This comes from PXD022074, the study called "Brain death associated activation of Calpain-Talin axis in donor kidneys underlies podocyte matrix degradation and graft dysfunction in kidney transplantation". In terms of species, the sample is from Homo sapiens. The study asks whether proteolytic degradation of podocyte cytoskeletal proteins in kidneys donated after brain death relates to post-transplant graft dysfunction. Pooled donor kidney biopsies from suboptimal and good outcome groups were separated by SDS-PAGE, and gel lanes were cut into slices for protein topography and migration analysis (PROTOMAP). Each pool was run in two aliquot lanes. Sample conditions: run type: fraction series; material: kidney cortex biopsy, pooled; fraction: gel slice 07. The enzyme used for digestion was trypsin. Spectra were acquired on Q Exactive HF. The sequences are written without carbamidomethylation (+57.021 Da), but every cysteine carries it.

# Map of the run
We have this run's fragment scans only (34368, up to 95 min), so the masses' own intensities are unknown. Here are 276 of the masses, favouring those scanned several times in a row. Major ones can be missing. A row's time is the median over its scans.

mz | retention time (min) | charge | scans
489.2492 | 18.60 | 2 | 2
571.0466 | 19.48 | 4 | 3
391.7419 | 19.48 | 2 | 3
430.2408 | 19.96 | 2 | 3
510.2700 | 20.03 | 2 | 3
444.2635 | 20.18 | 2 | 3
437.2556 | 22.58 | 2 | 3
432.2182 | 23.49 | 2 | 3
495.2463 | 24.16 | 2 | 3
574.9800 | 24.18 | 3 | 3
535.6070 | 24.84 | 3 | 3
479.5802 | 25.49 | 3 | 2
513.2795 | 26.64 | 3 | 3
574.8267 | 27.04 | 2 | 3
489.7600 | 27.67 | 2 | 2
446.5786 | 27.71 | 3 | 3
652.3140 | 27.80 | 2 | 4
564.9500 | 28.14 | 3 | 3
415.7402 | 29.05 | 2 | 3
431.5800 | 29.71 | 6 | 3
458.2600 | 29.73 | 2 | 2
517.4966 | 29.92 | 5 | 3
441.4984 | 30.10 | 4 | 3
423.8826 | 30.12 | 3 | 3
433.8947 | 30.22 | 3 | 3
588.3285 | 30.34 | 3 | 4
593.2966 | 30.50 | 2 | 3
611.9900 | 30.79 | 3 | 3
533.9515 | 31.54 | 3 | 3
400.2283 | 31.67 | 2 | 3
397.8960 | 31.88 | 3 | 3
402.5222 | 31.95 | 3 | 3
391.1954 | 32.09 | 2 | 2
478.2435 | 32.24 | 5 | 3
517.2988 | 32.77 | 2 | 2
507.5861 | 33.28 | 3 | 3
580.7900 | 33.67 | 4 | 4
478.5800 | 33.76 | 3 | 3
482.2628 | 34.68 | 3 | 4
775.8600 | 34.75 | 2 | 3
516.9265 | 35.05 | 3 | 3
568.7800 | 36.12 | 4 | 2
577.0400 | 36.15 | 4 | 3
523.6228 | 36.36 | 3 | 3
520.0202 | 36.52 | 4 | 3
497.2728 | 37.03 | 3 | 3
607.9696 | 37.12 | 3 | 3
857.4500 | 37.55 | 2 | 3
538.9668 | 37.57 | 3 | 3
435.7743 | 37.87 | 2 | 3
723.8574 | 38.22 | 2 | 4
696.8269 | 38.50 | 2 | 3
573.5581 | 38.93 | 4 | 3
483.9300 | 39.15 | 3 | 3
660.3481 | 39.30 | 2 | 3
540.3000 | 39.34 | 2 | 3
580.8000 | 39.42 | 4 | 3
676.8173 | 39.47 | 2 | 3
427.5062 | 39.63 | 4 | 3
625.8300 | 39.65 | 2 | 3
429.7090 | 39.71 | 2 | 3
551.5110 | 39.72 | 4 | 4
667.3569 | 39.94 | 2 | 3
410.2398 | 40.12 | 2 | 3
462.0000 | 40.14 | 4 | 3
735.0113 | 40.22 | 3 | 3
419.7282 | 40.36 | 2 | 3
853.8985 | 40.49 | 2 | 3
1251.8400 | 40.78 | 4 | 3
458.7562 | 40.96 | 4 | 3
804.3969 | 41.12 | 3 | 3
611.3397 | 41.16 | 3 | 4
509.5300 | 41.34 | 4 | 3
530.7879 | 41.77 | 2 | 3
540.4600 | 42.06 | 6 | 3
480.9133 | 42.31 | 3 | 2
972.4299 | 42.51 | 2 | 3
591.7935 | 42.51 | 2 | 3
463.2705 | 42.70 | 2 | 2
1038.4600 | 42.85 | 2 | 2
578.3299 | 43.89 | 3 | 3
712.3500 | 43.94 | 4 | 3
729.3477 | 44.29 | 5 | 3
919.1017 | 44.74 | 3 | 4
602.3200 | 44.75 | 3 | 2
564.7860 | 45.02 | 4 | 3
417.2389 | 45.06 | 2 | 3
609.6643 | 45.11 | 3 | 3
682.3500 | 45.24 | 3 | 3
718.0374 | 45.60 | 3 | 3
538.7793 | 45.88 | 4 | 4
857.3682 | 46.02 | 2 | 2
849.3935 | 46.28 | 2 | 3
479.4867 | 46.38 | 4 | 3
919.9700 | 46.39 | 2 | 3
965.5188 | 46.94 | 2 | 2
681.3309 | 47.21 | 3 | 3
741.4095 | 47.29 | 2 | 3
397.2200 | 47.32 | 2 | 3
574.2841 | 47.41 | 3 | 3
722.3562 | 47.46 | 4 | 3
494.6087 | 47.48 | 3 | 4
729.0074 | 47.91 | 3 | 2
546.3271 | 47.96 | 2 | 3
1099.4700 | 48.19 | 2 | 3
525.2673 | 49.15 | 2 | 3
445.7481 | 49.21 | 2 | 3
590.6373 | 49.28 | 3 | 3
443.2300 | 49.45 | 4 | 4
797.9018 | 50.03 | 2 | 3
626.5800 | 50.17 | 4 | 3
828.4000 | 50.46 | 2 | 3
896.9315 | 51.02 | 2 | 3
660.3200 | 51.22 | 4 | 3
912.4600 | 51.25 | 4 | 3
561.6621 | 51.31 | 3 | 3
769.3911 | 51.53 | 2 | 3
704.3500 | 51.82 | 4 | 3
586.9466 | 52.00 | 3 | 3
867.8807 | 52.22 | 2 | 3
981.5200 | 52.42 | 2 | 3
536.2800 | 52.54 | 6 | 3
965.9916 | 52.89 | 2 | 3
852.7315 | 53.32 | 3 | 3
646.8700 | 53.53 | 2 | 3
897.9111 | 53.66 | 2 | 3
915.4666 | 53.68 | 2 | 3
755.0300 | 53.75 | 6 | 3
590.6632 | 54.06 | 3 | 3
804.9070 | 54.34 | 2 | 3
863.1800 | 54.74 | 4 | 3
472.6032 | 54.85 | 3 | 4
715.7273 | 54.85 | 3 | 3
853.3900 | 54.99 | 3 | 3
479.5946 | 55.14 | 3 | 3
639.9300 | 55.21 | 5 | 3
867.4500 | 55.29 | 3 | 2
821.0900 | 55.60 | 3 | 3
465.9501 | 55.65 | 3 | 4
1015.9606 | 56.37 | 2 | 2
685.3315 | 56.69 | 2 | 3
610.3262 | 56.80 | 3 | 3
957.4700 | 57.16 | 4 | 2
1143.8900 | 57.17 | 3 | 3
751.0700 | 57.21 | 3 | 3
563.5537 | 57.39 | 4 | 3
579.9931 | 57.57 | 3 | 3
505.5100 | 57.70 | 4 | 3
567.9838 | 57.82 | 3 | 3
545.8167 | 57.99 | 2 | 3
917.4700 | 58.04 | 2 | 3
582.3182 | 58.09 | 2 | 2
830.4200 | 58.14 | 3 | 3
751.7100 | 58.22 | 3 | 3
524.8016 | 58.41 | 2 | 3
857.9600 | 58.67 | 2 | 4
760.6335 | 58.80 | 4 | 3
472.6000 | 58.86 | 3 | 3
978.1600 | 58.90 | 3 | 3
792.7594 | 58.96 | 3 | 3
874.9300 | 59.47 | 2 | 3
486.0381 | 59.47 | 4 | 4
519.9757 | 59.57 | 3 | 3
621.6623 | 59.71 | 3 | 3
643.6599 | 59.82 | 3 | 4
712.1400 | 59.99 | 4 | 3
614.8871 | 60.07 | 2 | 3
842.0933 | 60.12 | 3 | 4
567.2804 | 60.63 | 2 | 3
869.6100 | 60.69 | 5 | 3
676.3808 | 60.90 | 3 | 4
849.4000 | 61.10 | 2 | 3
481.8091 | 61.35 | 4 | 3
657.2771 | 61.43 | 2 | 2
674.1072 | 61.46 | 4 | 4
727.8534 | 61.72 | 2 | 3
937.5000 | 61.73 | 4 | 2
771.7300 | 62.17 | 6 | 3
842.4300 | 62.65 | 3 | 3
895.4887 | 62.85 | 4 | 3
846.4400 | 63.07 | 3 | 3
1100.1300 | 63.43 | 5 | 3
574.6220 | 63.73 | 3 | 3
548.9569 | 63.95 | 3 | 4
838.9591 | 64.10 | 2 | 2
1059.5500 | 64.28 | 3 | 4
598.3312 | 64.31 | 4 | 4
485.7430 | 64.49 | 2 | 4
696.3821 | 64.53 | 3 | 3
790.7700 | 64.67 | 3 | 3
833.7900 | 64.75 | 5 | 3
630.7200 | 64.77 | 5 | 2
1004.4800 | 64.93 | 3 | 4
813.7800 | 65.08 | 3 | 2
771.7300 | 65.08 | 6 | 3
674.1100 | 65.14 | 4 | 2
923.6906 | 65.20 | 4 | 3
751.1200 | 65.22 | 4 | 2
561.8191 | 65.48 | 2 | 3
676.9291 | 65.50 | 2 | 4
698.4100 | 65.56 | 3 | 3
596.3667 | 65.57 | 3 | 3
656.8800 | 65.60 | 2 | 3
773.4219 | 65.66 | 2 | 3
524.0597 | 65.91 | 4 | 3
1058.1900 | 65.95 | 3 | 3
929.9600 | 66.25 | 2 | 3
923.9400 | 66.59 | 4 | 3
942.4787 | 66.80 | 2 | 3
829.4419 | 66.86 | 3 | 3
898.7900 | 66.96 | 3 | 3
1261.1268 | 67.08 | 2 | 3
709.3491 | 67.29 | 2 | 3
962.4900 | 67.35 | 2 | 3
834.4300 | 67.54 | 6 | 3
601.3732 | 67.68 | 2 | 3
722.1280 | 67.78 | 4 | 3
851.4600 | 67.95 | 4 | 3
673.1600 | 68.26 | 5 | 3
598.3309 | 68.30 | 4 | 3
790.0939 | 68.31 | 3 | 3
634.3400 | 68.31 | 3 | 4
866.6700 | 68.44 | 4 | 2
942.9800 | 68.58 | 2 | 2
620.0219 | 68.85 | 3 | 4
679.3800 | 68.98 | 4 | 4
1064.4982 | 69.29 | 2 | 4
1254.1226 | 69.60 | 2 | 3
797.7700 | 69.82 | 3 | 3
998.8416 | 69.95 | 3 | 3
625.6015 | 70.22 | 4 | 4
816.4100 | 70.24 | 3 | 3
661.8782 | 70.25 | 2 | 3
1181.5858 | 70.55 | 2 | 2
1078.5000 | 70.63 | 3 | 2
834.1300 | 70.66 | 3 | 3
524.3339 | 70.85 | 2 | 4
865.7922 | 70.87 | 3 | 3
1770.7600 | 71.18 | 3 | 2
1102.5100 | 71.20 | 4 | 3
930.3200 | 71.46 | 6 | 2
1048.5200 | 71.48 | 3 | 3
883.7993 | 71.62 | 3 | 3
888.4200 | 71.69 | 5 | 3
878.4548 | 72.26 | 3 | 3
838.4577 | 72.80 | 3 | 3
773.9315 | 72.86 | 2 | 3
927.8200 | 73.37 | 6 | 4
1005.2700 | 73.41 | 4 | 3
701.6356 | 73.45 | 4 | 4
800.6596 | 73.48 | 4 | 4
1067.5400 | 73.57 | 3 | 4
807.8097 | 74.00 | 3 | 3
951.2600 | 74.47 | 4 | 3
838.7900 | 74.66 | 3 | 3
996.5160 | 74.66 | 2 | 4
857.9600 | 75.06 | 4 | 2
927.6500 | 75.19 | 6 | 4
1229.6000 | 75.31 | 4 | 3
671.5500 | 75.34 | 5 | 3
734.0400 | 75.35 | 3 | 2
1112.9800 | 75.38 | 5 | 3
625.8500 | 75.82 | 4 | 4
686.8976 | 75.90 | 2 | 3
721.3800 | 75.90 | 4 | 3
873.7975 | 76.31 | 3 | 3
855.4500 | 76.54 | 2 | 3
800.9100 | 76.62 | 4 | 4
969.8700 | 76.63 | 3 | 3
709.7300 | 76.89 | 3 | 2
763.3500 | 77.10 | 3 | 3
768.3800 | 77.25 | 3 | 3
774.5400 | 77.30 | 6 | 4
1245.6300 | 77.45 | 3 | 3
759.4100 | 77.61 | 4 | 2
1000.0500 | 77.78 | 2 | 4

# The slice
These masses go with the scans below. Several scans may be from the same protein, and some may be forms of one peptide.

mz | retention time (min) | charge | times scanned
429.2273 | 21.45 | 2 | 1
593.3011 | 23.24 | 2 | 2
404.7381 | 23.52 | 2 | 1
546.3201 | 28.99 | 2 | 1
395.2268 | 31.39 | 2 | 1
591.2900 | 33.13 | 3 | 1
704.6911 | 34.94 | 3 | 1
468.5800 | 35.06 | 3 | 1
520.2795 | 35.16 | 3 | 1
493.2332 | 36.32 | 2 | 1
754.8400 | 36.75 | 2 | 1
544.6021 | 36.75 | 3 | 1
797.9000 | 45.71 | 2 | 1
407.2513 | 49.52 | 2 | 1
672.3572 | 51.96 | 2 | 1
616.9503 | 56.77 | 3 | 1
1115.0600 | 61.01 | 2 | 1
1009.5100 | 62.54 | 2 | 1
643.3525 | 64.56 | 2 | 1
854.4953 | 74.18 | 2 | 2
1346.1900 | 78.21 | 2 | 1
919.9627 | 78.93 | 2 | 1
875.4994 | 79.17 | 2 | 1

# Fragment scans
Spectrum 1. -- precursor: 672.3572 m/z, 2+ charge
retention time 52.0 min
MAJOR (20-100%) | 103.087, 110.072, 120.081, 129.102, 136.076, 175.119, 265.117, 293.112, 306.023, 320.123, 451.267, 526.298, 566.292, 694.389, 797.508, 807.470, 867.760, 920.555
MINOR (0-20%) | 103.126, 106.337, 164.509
Annotation: 136.076 = immonium Y | 175.119 = y1 | 265.117 = a2 | 293.112 = b2 | 451.267 = y3 | 526.298 = y8^2+ | 566.292 = y4 | 694.389 = y5 | 807.470 = y6 | 920.555 = y7
Interpretation: YEMLLKDYLR
Est. probability: 99%

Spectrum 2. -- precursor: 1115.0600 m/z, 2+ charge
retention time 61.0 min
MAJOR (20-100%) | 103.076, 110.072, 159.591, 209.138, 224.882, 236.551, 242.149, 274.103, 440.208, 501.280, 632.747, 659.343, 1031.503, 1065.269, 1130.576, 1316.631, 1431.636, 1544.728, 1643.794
Annotation: 242.149 = internal LQ | 274.103 = b3 | 440.208 = b5-H2O | 501.280 = y4 | 659.343 = y6 | 1031.503 = y10 | 1130.576 = y11 | 1316.631 = y13 | 1431.636 = y14 | 1544.728 = y15 | 1643.794 = y16
Interpretation: SEGALQVLDGEVGSLDGTPQTR
Est. probability: 90%

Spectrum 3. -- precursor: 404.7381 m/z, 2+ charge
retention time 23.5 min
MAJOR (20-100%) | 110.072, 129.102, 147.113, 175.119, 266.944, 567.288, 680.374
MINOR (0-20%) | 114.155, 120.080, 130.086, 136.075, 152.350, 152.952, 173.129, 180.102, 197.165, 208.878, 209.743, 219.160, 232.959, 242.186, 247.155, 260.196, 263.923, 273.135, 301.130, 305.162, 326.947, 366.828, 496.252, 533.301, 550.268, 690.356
Annotation: 120.080 = immonium F | 175.119 = y1 | 242.186 = b2 | 305.162 = y2-NH3 | 496.252 = y4 | 550.268 = y5-NH3 | 567.288 = y5 | 680.374 = y6
Interpretation: KIASSFR
Est. probability: 98%

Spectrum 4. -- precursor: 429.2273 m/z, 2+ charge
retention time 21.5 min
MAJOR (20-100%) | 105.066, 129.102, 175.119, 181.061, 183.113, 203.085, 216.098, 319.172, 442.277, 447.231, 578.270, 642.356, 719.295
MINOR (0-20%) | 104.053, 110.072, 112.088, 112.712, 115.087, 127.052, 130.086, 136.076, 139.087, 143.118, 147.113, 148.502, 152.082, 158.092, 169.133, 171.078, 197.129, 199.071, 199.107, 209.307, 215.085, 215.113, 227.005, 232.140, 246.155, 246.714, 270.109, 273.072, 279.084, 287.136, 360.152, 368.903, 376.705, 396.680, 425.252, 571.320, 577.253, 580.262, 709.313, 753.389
Annotation: 112.088 = immonium R-NH3 | 158.092 = y1-NH3 | 169.133 = internal PV-CO | 175.119 = y1 | 197.129 = internal PV | 199.071 = b2-NH3 | 216.098 = b2 | 246.155 = y2 | 270.109 = b3-NH3 | 287.136 = b3 | 376.705 = y7-H2O^2+ | 425.252 = y4-NH3 | 442.277 = y4 | 571.320 = y5 | 642.356 = y6 | 753.389 = y7-NH3
Interpretation: SQAEPVAR
Est. probability: 99%
Further peaks fit a co-eluting peptide: M[Oxidation]MMQSGR [z=2] - 232.140 = y2 | 279.084 = b2 | 319.172 = y3 | 447.231 = y4 | 578.270 = y5 | 709.313 = y6

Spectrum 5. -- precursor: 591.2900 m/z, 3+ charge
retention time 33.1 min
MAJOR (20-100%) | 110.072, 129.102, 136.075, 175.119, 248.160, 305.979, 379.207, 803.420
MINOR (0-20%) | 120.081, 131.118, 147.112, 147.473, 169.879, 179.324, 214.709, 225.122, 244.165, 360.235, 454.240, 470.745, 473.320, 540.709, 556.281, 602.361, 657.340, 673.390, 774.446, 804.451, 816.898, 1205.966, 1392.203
Annotation: 110.072 = immonium H | 175.119 = y1 | 360.235 = y3 | 473.320 = y4 | 602.361 = y5 | 657.340 = y12^2+ | 774.446 = y7
Interpretation: DNDIHSEVSTAELGKR isolated at M+1
Est. probability: 60%
Close rivals: DN[Deamidated]DIHSEVSTAELGKR (confidence 30%)

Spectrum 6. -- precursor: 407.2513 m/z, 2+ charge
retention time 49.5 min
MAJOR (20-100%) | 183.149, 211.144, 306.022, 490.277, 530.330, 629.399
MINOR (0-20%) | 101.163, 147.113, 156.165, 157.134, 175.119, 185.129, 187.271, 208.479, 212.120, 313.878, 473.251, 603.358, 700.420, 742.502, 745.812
Annotation: 175.119 = y1 | 183.149 = a2 | 211.144 = b2 | 473.251 = y4-NH3 | 490.277 = y4 | 603.358 = y5 | 700.420 = y6
Interpretation: LPLPAFR
Est. probability: 80%

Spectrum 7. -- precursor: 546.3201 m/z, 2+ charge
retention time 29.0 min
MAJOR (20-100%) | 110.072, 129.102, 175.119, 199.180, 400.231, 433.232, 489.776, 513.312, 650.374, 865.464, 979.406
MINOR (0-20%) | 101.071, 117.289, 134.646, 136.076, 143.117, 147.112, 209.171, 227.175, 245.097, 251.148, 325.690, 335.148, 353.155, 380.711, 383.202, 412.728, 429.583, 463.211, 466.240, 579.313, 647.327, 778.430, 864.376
Annotation: 101.071 = immonium Q | 110.072 = immonium H | 175.119 = y1 | 199.180 = a2 | 227.175 = b2 | 251.148 = internal HL | 325.690 = y5^2+ | 335.148 = internal SQH-H2O | 353.155 = internal SQH | 383.202 = y3-NH3 | 400.231 = y3 | 433.232 = y7^2+ | 466.240 = internal LSQH | 489.776 = y8^2+ | 513.312 = y4 | 650.374 = y5 | 778.430 = y6 | 865.464 = y7
Interpretation: LLSQHLPQR
Est. probability: 99%

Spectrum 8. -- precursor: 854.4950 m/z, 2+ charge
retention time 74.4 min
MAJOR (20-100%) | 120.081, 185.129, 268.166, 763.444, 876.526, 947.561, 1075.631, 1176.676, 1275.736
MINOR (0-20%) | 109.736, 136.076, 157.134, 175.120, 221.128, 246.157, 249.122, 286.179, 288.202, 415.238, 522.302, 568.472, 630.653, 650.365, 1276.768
Annotation: 120.081 = immonium F | 136.076 = immonium Y | 157.134 = a2 | 175.120 = y1 | 185.129 = b2 | 221.128 = internal TF-CO | 246.157 = y2 | 249.122 = internal TF | 268.166 = b3-H2O | 286.179 = b3 | 415.238 = b4-H2O | 522.302 = y4 | 650.365 = y5 | 763.444 = y6 | 876.526 = y7 | 947.561 = y8 | 1075.631 = y9 | 1176.676 = y10 | 1275.736 = y11
Interpretation: LATFVTQALIQLYAR
Est. probability: 99%

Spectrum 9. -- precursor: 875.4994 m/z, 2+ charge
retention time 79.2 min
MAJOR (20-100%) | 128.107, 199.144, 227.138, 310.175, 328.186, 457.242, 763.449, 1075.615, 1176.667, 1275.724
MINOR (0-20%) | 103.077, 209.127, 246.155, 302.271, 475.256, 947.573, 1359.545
Relative to scan 8, the neutral mass is about 42.01 Da heavier. Recurring here: that scan's y2, y6, y8, y9, y10 and y11. Moved by the same mass: that scan's b2 to 227.138, b3 to 328.186.
Annotation: 128.107 = a1 | 199.144 = a2 | 209.127 = b2-H2O | 227.138 = b2 | 246.155 = y2 | 310.175 = b3-H2O | 328.186 = b3 | 457.242 = b4-H2O | 475.256 = b4 | 763.449 = y6 | 947.573 = y8 | 1075.615 = y9 | 1176.667 = y10 | 1275.724 = y11
Interpretation: [Acetyl]-LATFVTQALIQLYAR
Est. probability: 90%

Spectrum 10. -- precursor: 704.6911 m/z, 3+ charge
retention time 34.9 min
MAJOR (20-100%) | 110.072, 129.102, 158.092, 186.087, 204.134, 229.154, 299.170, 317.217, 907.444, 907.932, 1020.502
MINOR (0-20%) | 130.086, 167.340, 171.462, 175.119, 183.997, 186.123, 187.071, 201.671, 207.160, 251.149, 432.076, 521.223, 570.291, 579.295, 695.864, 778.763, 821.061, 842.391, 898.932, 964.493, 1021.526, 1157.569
Annotation: 110.072 = immonium H | 129.102 = y1-H2O | 130.086 = y1-NH3 | 158.092 = a2 | 186.087 = b2 | 186.123 = y2-H2O | 204.134 = y2 | 251.149 = internal IH | 299.170 = b3 | 317.217 = y3 | 570.291 = y11-H2O^2+ | 579.295 = y11^2+ | 842.391 = b8 | 898.932 = y17-NH3^2+ | 907.444 = y17^2+ | 1020.502 = y10 | 1157.569 = y11
Interpretation: NAIAKDNDIHSEVSTAELGK
Est. probability: 90%

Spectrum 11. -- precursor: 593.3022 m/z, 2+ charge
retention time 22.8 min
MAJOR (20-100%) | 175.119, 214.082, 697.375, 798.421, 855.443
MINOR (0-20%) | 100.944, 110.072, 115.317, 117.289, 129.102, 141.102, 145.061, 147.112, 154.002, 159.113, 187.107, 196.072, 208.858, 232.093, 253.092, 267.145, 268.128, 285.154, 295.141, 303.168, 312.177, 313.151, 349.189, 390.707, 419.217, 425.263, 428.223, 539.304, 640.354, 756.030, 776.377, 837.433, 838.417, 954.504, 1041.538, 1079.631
Annotation: 110.072 = immonium H | 145.061 = b2 | 159.113 = internal SV-CO | 175.119 = y1 | 187.107 = internal SV | 214.082 = b3-H2O | 232.093 = b3 | 312.177 = y2 | 313.151 = b4-H2O | 349.189 = y6^2+ | 390.707 = y7-H2O^2+ | 419.217 = y8-H2O^2+ | 425.263 = y3 | 428.223 = y8^2+ | 539.304 = y4 | 640.354 = y5 | 697.375 = y6 | 798.421 = y7 | 837.433 = y8-H2O | 838.417 = y8-NH3 | 855.443 = y8 | 954.504 = y9 | 1041.538 = y10
Interpretation: GSSVGTGTNLHR
Est. probability: 99%

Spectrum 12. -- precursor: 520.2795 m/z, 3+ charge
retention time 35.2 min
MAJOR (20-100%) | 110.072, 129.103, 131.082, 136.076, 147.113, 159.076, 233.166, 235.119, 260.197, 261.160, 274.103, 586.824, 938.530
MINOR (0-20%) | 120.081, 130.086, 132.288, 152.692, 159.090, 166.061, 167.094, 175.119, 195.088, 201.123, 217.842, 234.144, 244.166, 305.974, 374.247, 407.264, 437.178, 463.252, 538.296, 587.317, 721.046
Annotation: 110.072 = immonium H | 120.081 = immonium F | 129.103 = y1-H2O | 130.086 = y1-NH3 | 131.082 = a2 | 147.113 = y1 | 159.076 = b2 | 234.144 = y2 | 235.119 = internal PH | 274.103 = b3 | 463.252 = y4 | 538.296 = y9^2+ | 586.824 = y10^2+ | 938.530 = y8
Interpretation: SADLPHSFKLTQSK
Est. probability: 99%

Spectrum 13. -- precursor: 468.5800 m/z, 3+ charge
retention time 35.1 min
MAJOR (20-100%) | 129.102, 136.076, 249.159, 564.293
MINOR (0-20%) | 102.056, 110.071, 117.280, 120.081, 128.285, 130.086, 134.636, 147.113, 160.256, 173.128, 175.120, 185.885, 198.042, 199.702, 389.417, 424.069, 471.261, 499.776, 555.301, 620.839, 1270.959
Annotation: 102.056 = immonium E | 136.076 = immonium Y | 175.120 = y1 | 249.159 = a2 | 499.776 = y9^2+ | 564.293 = y10^2+ | 620.839 = y11^2+
Interpretation: YIEELERGPAAR
Est. probability: 90%

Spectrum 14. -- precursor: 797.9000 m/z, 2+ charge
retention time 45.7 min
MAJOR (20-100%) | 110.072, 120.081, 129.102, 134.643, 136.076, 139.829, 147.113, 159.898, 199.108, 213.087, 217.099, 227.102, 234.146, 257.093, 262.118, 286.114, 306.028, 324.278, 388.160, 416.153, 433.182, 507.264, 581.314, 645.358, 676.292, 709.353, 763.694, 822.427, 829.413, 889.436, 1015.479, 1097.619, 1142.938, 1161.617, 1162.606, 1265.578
Annotation: no ion series assigned
Interpretation: none found

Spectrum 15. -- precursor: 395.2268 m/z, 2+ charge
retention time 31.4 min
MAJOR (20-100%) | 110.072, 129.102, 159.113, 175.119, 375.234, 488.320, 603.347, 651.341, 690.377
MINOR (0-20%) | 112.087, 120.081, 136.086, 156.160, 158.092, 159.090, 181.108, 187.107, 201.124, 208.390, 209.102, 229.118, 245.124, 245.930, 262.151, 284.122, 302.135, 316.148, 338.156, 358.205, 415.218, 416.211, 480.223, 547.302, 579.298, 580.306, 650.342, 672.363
Annotation: 112.087 = immonium R-NH3 | 158.092 = y1-NH3 | 159.113 = a2 | 175.119 = y1 | 187.107 = b2 | 201.124 = internal IS | 229.118 = internal DL | 245.124 = y2-NH3 | 262.151 = y2 | 284.122 = b3-H2O | 302.135 = b3 | 316.148 = internal SDL | 358.205 = y3-NH3 | 375.234 = y3 | 415.218 = b4 | 488.320 = y4 | 603.347 = y5 | 672.363 = y6-H2O | 690.377 = y6
Interpretation: VSDLISR
Est. probability: 95%

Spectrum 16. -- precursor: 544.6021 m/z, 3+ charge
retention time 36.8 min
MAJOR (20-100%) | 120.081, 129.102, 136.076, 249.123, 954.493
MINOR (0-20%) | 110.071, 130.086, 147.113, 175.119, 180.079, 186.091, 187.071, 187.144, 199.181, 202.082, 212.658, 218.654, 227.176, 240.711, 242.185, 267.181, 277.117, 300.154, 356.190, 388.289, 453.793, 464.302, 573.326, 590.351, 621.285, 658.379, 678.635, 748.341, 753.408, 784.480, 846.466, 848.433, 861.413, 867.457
Annotation: 120.081 = immonium F | 129.102 = y1-H2O | 130.086 = y1-NH3 | 136.076 = immonium Y | 147.113 = y1 | 187.071 = internal EG | 202.082 = internal SN | 242.185 = internal LK | 249.123 = a2 | 277.117 = b2 | 388.289 = y3 | 573.326 = y5-NH3 | 590.351 = y5 | 753.408 = y6 | 867.457 = y7 | 954.493 = y8
Interpretation: FEGGSSLSNYSDLKK
Est. probability: 99%

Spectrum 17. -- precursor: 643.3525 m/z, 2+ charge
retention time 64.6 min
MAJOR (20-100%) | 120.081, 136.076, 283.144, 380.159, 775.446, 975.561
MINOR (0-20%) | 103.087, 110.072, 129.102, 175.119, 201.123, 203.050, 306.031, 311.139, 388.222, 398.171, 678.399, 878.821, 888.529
Annotation: 120.081 = immonium F | 136.076 = immonium Y | 175.119 = y1 | 201.123 = internal SL | 283.144 = a2 | 311.139 = b2 | 380.159 = b3-H2O | 388.222 = y7^2+ | 398.171 = b3 | 678.399 = y6 | 775.446 = y7 | 888.529 = y8 | 975.561 = y9
Interpretation: YFSLPSVVFAR
Est. probability: 99%

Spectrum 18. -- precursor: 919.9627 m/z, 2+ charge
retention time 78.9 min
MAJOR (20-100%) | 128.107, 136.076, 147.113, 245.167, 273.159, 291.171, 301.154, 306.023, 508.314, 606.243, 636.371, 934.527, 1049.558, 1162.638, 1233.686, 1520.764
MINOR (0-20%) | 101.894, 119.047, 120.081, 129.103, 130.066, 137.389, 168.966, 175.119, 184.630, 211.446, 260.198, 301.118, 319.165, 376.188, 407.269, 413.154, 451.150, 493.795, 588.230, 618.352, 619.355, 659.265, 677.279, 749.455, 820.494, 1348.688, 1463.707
Annotation: 120.081 = immonium F | 128.107 = a1 | 129.103 = y1-H2O | 136.076 = immonium Y | 147.113 = y1 | 260.198 = y2 | 291.171 = a2 | 301.154 = b2-H2O | 319.165 = b2 | 376.188 = b3 | 407.269 = y3 | 451.150 = internal YGDD | 508.314 = y4 | 588.230 = b5-H2O | 606.243 = b5 | 619.355 = y5-NH3 | 636.371 = y5 | 659.265 = b6-H2O | 677.279 = b6 | 749.455 = y6 | 820.494 = y7 | 934.527 = y8 | 1049.558 = y9 | 1162.638 = y10 | 1233.686 = y11 | 1520.764 = y14
Interpretation: [Acetyl]-LYGDDALDNALQTFIK
Est. probability: 65%

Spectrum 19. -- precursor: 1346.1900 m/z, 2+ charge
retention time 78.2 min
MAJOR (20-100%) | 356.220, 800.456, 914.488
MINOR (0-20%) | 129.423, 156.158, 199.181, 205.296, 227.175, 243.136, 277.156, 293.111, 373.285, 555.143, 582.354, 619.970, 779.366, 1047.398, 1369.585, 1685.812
Annotation: 199.181 = a2 | 227.175 = b2 | 243.136 = internal LE | 277.156 = internal IY | 356.220 = b3 | 373.285 = y3 | 800.456 = y7 | 914.488 = y8 | 1685.812 = y15
Interpretation: LLEIYEMLGEEEDIVNPSNELIK isolated at M+1
Est. probability: 90%

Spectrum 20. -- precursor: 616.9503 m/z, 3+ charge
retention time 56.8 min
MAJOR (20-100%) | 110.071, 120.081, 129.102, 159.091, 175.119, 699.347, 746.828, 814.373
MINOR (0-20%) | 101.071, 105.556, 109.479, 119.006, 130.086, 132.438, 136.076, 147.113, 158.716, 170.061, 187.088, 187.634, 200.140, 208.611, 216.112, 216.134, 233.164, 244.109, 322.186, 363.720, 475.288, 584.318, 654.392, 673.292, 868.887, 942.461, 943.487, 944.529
Annotation: 101.071 = immonium Q | 120.081 = immonium F | 136.076 = immonium Y | 159.091 = immonium W | 175.119 = y1 | 216.112 = internal GW-CO | 244.109 = internal GW | 322.186 = y2 | 584.318 = y4 | 673.292 = y10^2+ | 699.347 = y5 | 746.828 = y11^2+ | 814.373 = y6 | 942.461 = y7
Interpretation: LGWFDCQKDDYVFR
Est. probability: 99%

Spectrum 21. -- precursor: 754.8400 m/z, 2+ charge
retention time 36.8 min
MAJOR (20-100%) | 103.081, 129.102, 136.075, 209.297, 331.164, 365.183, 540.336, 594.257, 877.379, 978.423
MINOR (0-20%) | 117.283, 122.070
Annotation: 129.102 = y1-H2O | 331.164 = internal TTQ | 594.257 = y5 | 877.379 = y7 | 978.423 = y8
Interpretation: EATTQTPWSCAEK
Est. probability: 90%

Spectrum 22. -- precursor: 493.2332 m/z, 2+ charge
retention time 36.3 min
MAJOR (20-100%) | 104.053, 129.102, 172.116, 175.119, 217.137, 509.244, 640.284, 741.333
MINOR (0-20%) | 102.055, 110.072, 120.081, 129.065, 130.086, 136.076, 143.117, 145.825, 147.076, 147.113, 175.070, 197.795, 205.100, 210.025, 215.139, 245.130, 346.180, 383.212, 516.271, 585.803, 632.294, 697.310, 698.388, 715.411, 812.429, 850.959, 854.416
Annotation: 104.053 = immonium M | 136.076 = immonium Y | 175.119 = y1 | 215.139 = internal IT | 217.137 = a2 | 245.130 = b2 | 346.180 = b3 | 509.244 = y4 | 640.284 = b5 | 697.310 = b6 | 741.333 = y6 | 854.416 = y7
Interpretation: MITMYGNR
Est. probability: 99%

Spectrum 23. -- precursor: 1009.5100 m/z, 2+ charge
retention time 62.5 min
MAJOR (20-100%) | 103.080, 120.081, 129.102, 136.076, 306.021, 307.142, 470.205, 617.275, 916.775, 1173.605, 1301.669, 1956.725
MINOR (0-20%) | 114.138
Annotation: 120.081 = immonium F | 129.102 = y1-H2O | 136.076 = immonium Y | 307.142 = y2 | 470.205 = y3 | 617.275 = y4 | 1173.605 = b10 | 1301.669 = b11
Interpretation: AYVNRLDLLDQVFYCK isolated at M+1
Est. probability: 85%

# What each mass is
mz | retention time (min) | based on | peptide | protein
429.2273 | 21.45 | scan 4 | SQAEPVAR | KANK3
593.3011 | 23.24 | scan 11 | GSSVGTGTNLHR | PRKD1
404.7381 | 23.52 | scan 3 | KIASSFR | XPO7
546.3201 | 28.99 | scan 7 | LLSQHLPQR | FGD4
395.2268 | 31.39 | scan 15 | VSDLISR | FGD4 (or a close relative)
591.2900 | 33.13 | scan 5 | DNDIHSEVSTAELGKR isolated at M+1 (uncertain) | FGD4
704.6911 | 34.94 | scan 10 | NAIAKDNDIHSEVSTAELGK | FGD4
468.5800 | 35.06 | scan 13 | YIEELERGPAAR | KANK3
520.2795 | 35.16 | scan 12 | SADLPHSFKLTQSK | FGD4
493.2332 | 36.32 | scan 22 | MITMYGNR | XPO7
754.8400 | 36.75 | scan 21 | EATTQTPWSCAEK | KANK3
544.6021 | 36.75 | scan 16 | FEGGSSLSNYSDLKK | FGD4
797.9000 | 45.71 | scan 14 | unassigned | -
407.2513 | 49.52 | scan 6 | LPLPAFR (uncertain) | RABL6, if the peptide is right
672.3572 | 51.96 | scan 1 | YEMLLKDYLR | FGD4
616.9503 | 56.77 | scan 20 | LGWFDCQKDDYVFR | XPO7
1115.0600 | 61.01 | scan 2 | SEGALQVLDGEVGSLDGTPQTR | KANK3
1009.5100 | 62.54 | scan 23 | AYVNRLDLLDQVFYCK isolated at M+1 | FGD4
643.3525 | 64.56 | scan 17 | YFSLPSVVFAR | UGT1A9 (or a close relative)
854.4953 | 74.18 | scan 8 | LATFVTQALIQLYAR | XPO7
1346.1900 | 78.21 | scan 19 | LLEIYEMLGEEEDIVNPSNELIK isolated at M+1 | FGD4
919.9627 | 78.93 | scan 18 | [Acetyl]-LYGDDALDNALQTFIK (uncertain) | XPO7, if the peptide is right
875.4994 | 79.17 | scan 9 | [Acetyl]-LATFVTQALIQLYAR | XPO7

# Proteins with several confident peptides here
- Scans 1, 5, 7, 10, 12, 15, 16, 19 and 23: 9 peptides of FYVE, RhoGEF and PH domain-containing protein 4 (FGD4, Q96M96). These scans cover residues 20-41, 66-74, 220-235, 355-364, 403-425, 532-552 and 702-715 of its 766 residues. 1 of the peptides could also come from a close relative.
- Scans 2, 4, 13 and 21: 4 peptides of KN motif and ankyrin repeat domain-containing protein 3 (KANK3, Q6NY19). These scans cover residues 51-62, 280-301, 399-411 and 592-599 of its 821 residues.
- Scans 3, 8, 9, 20 and 22: 4 peptides of Exportin-7 (XPO7, Q9UIA9). These scans cover residues 100-114, 118-131, 176-182 and 805-812 of its 1087 residues. Scan 18 may belong here too.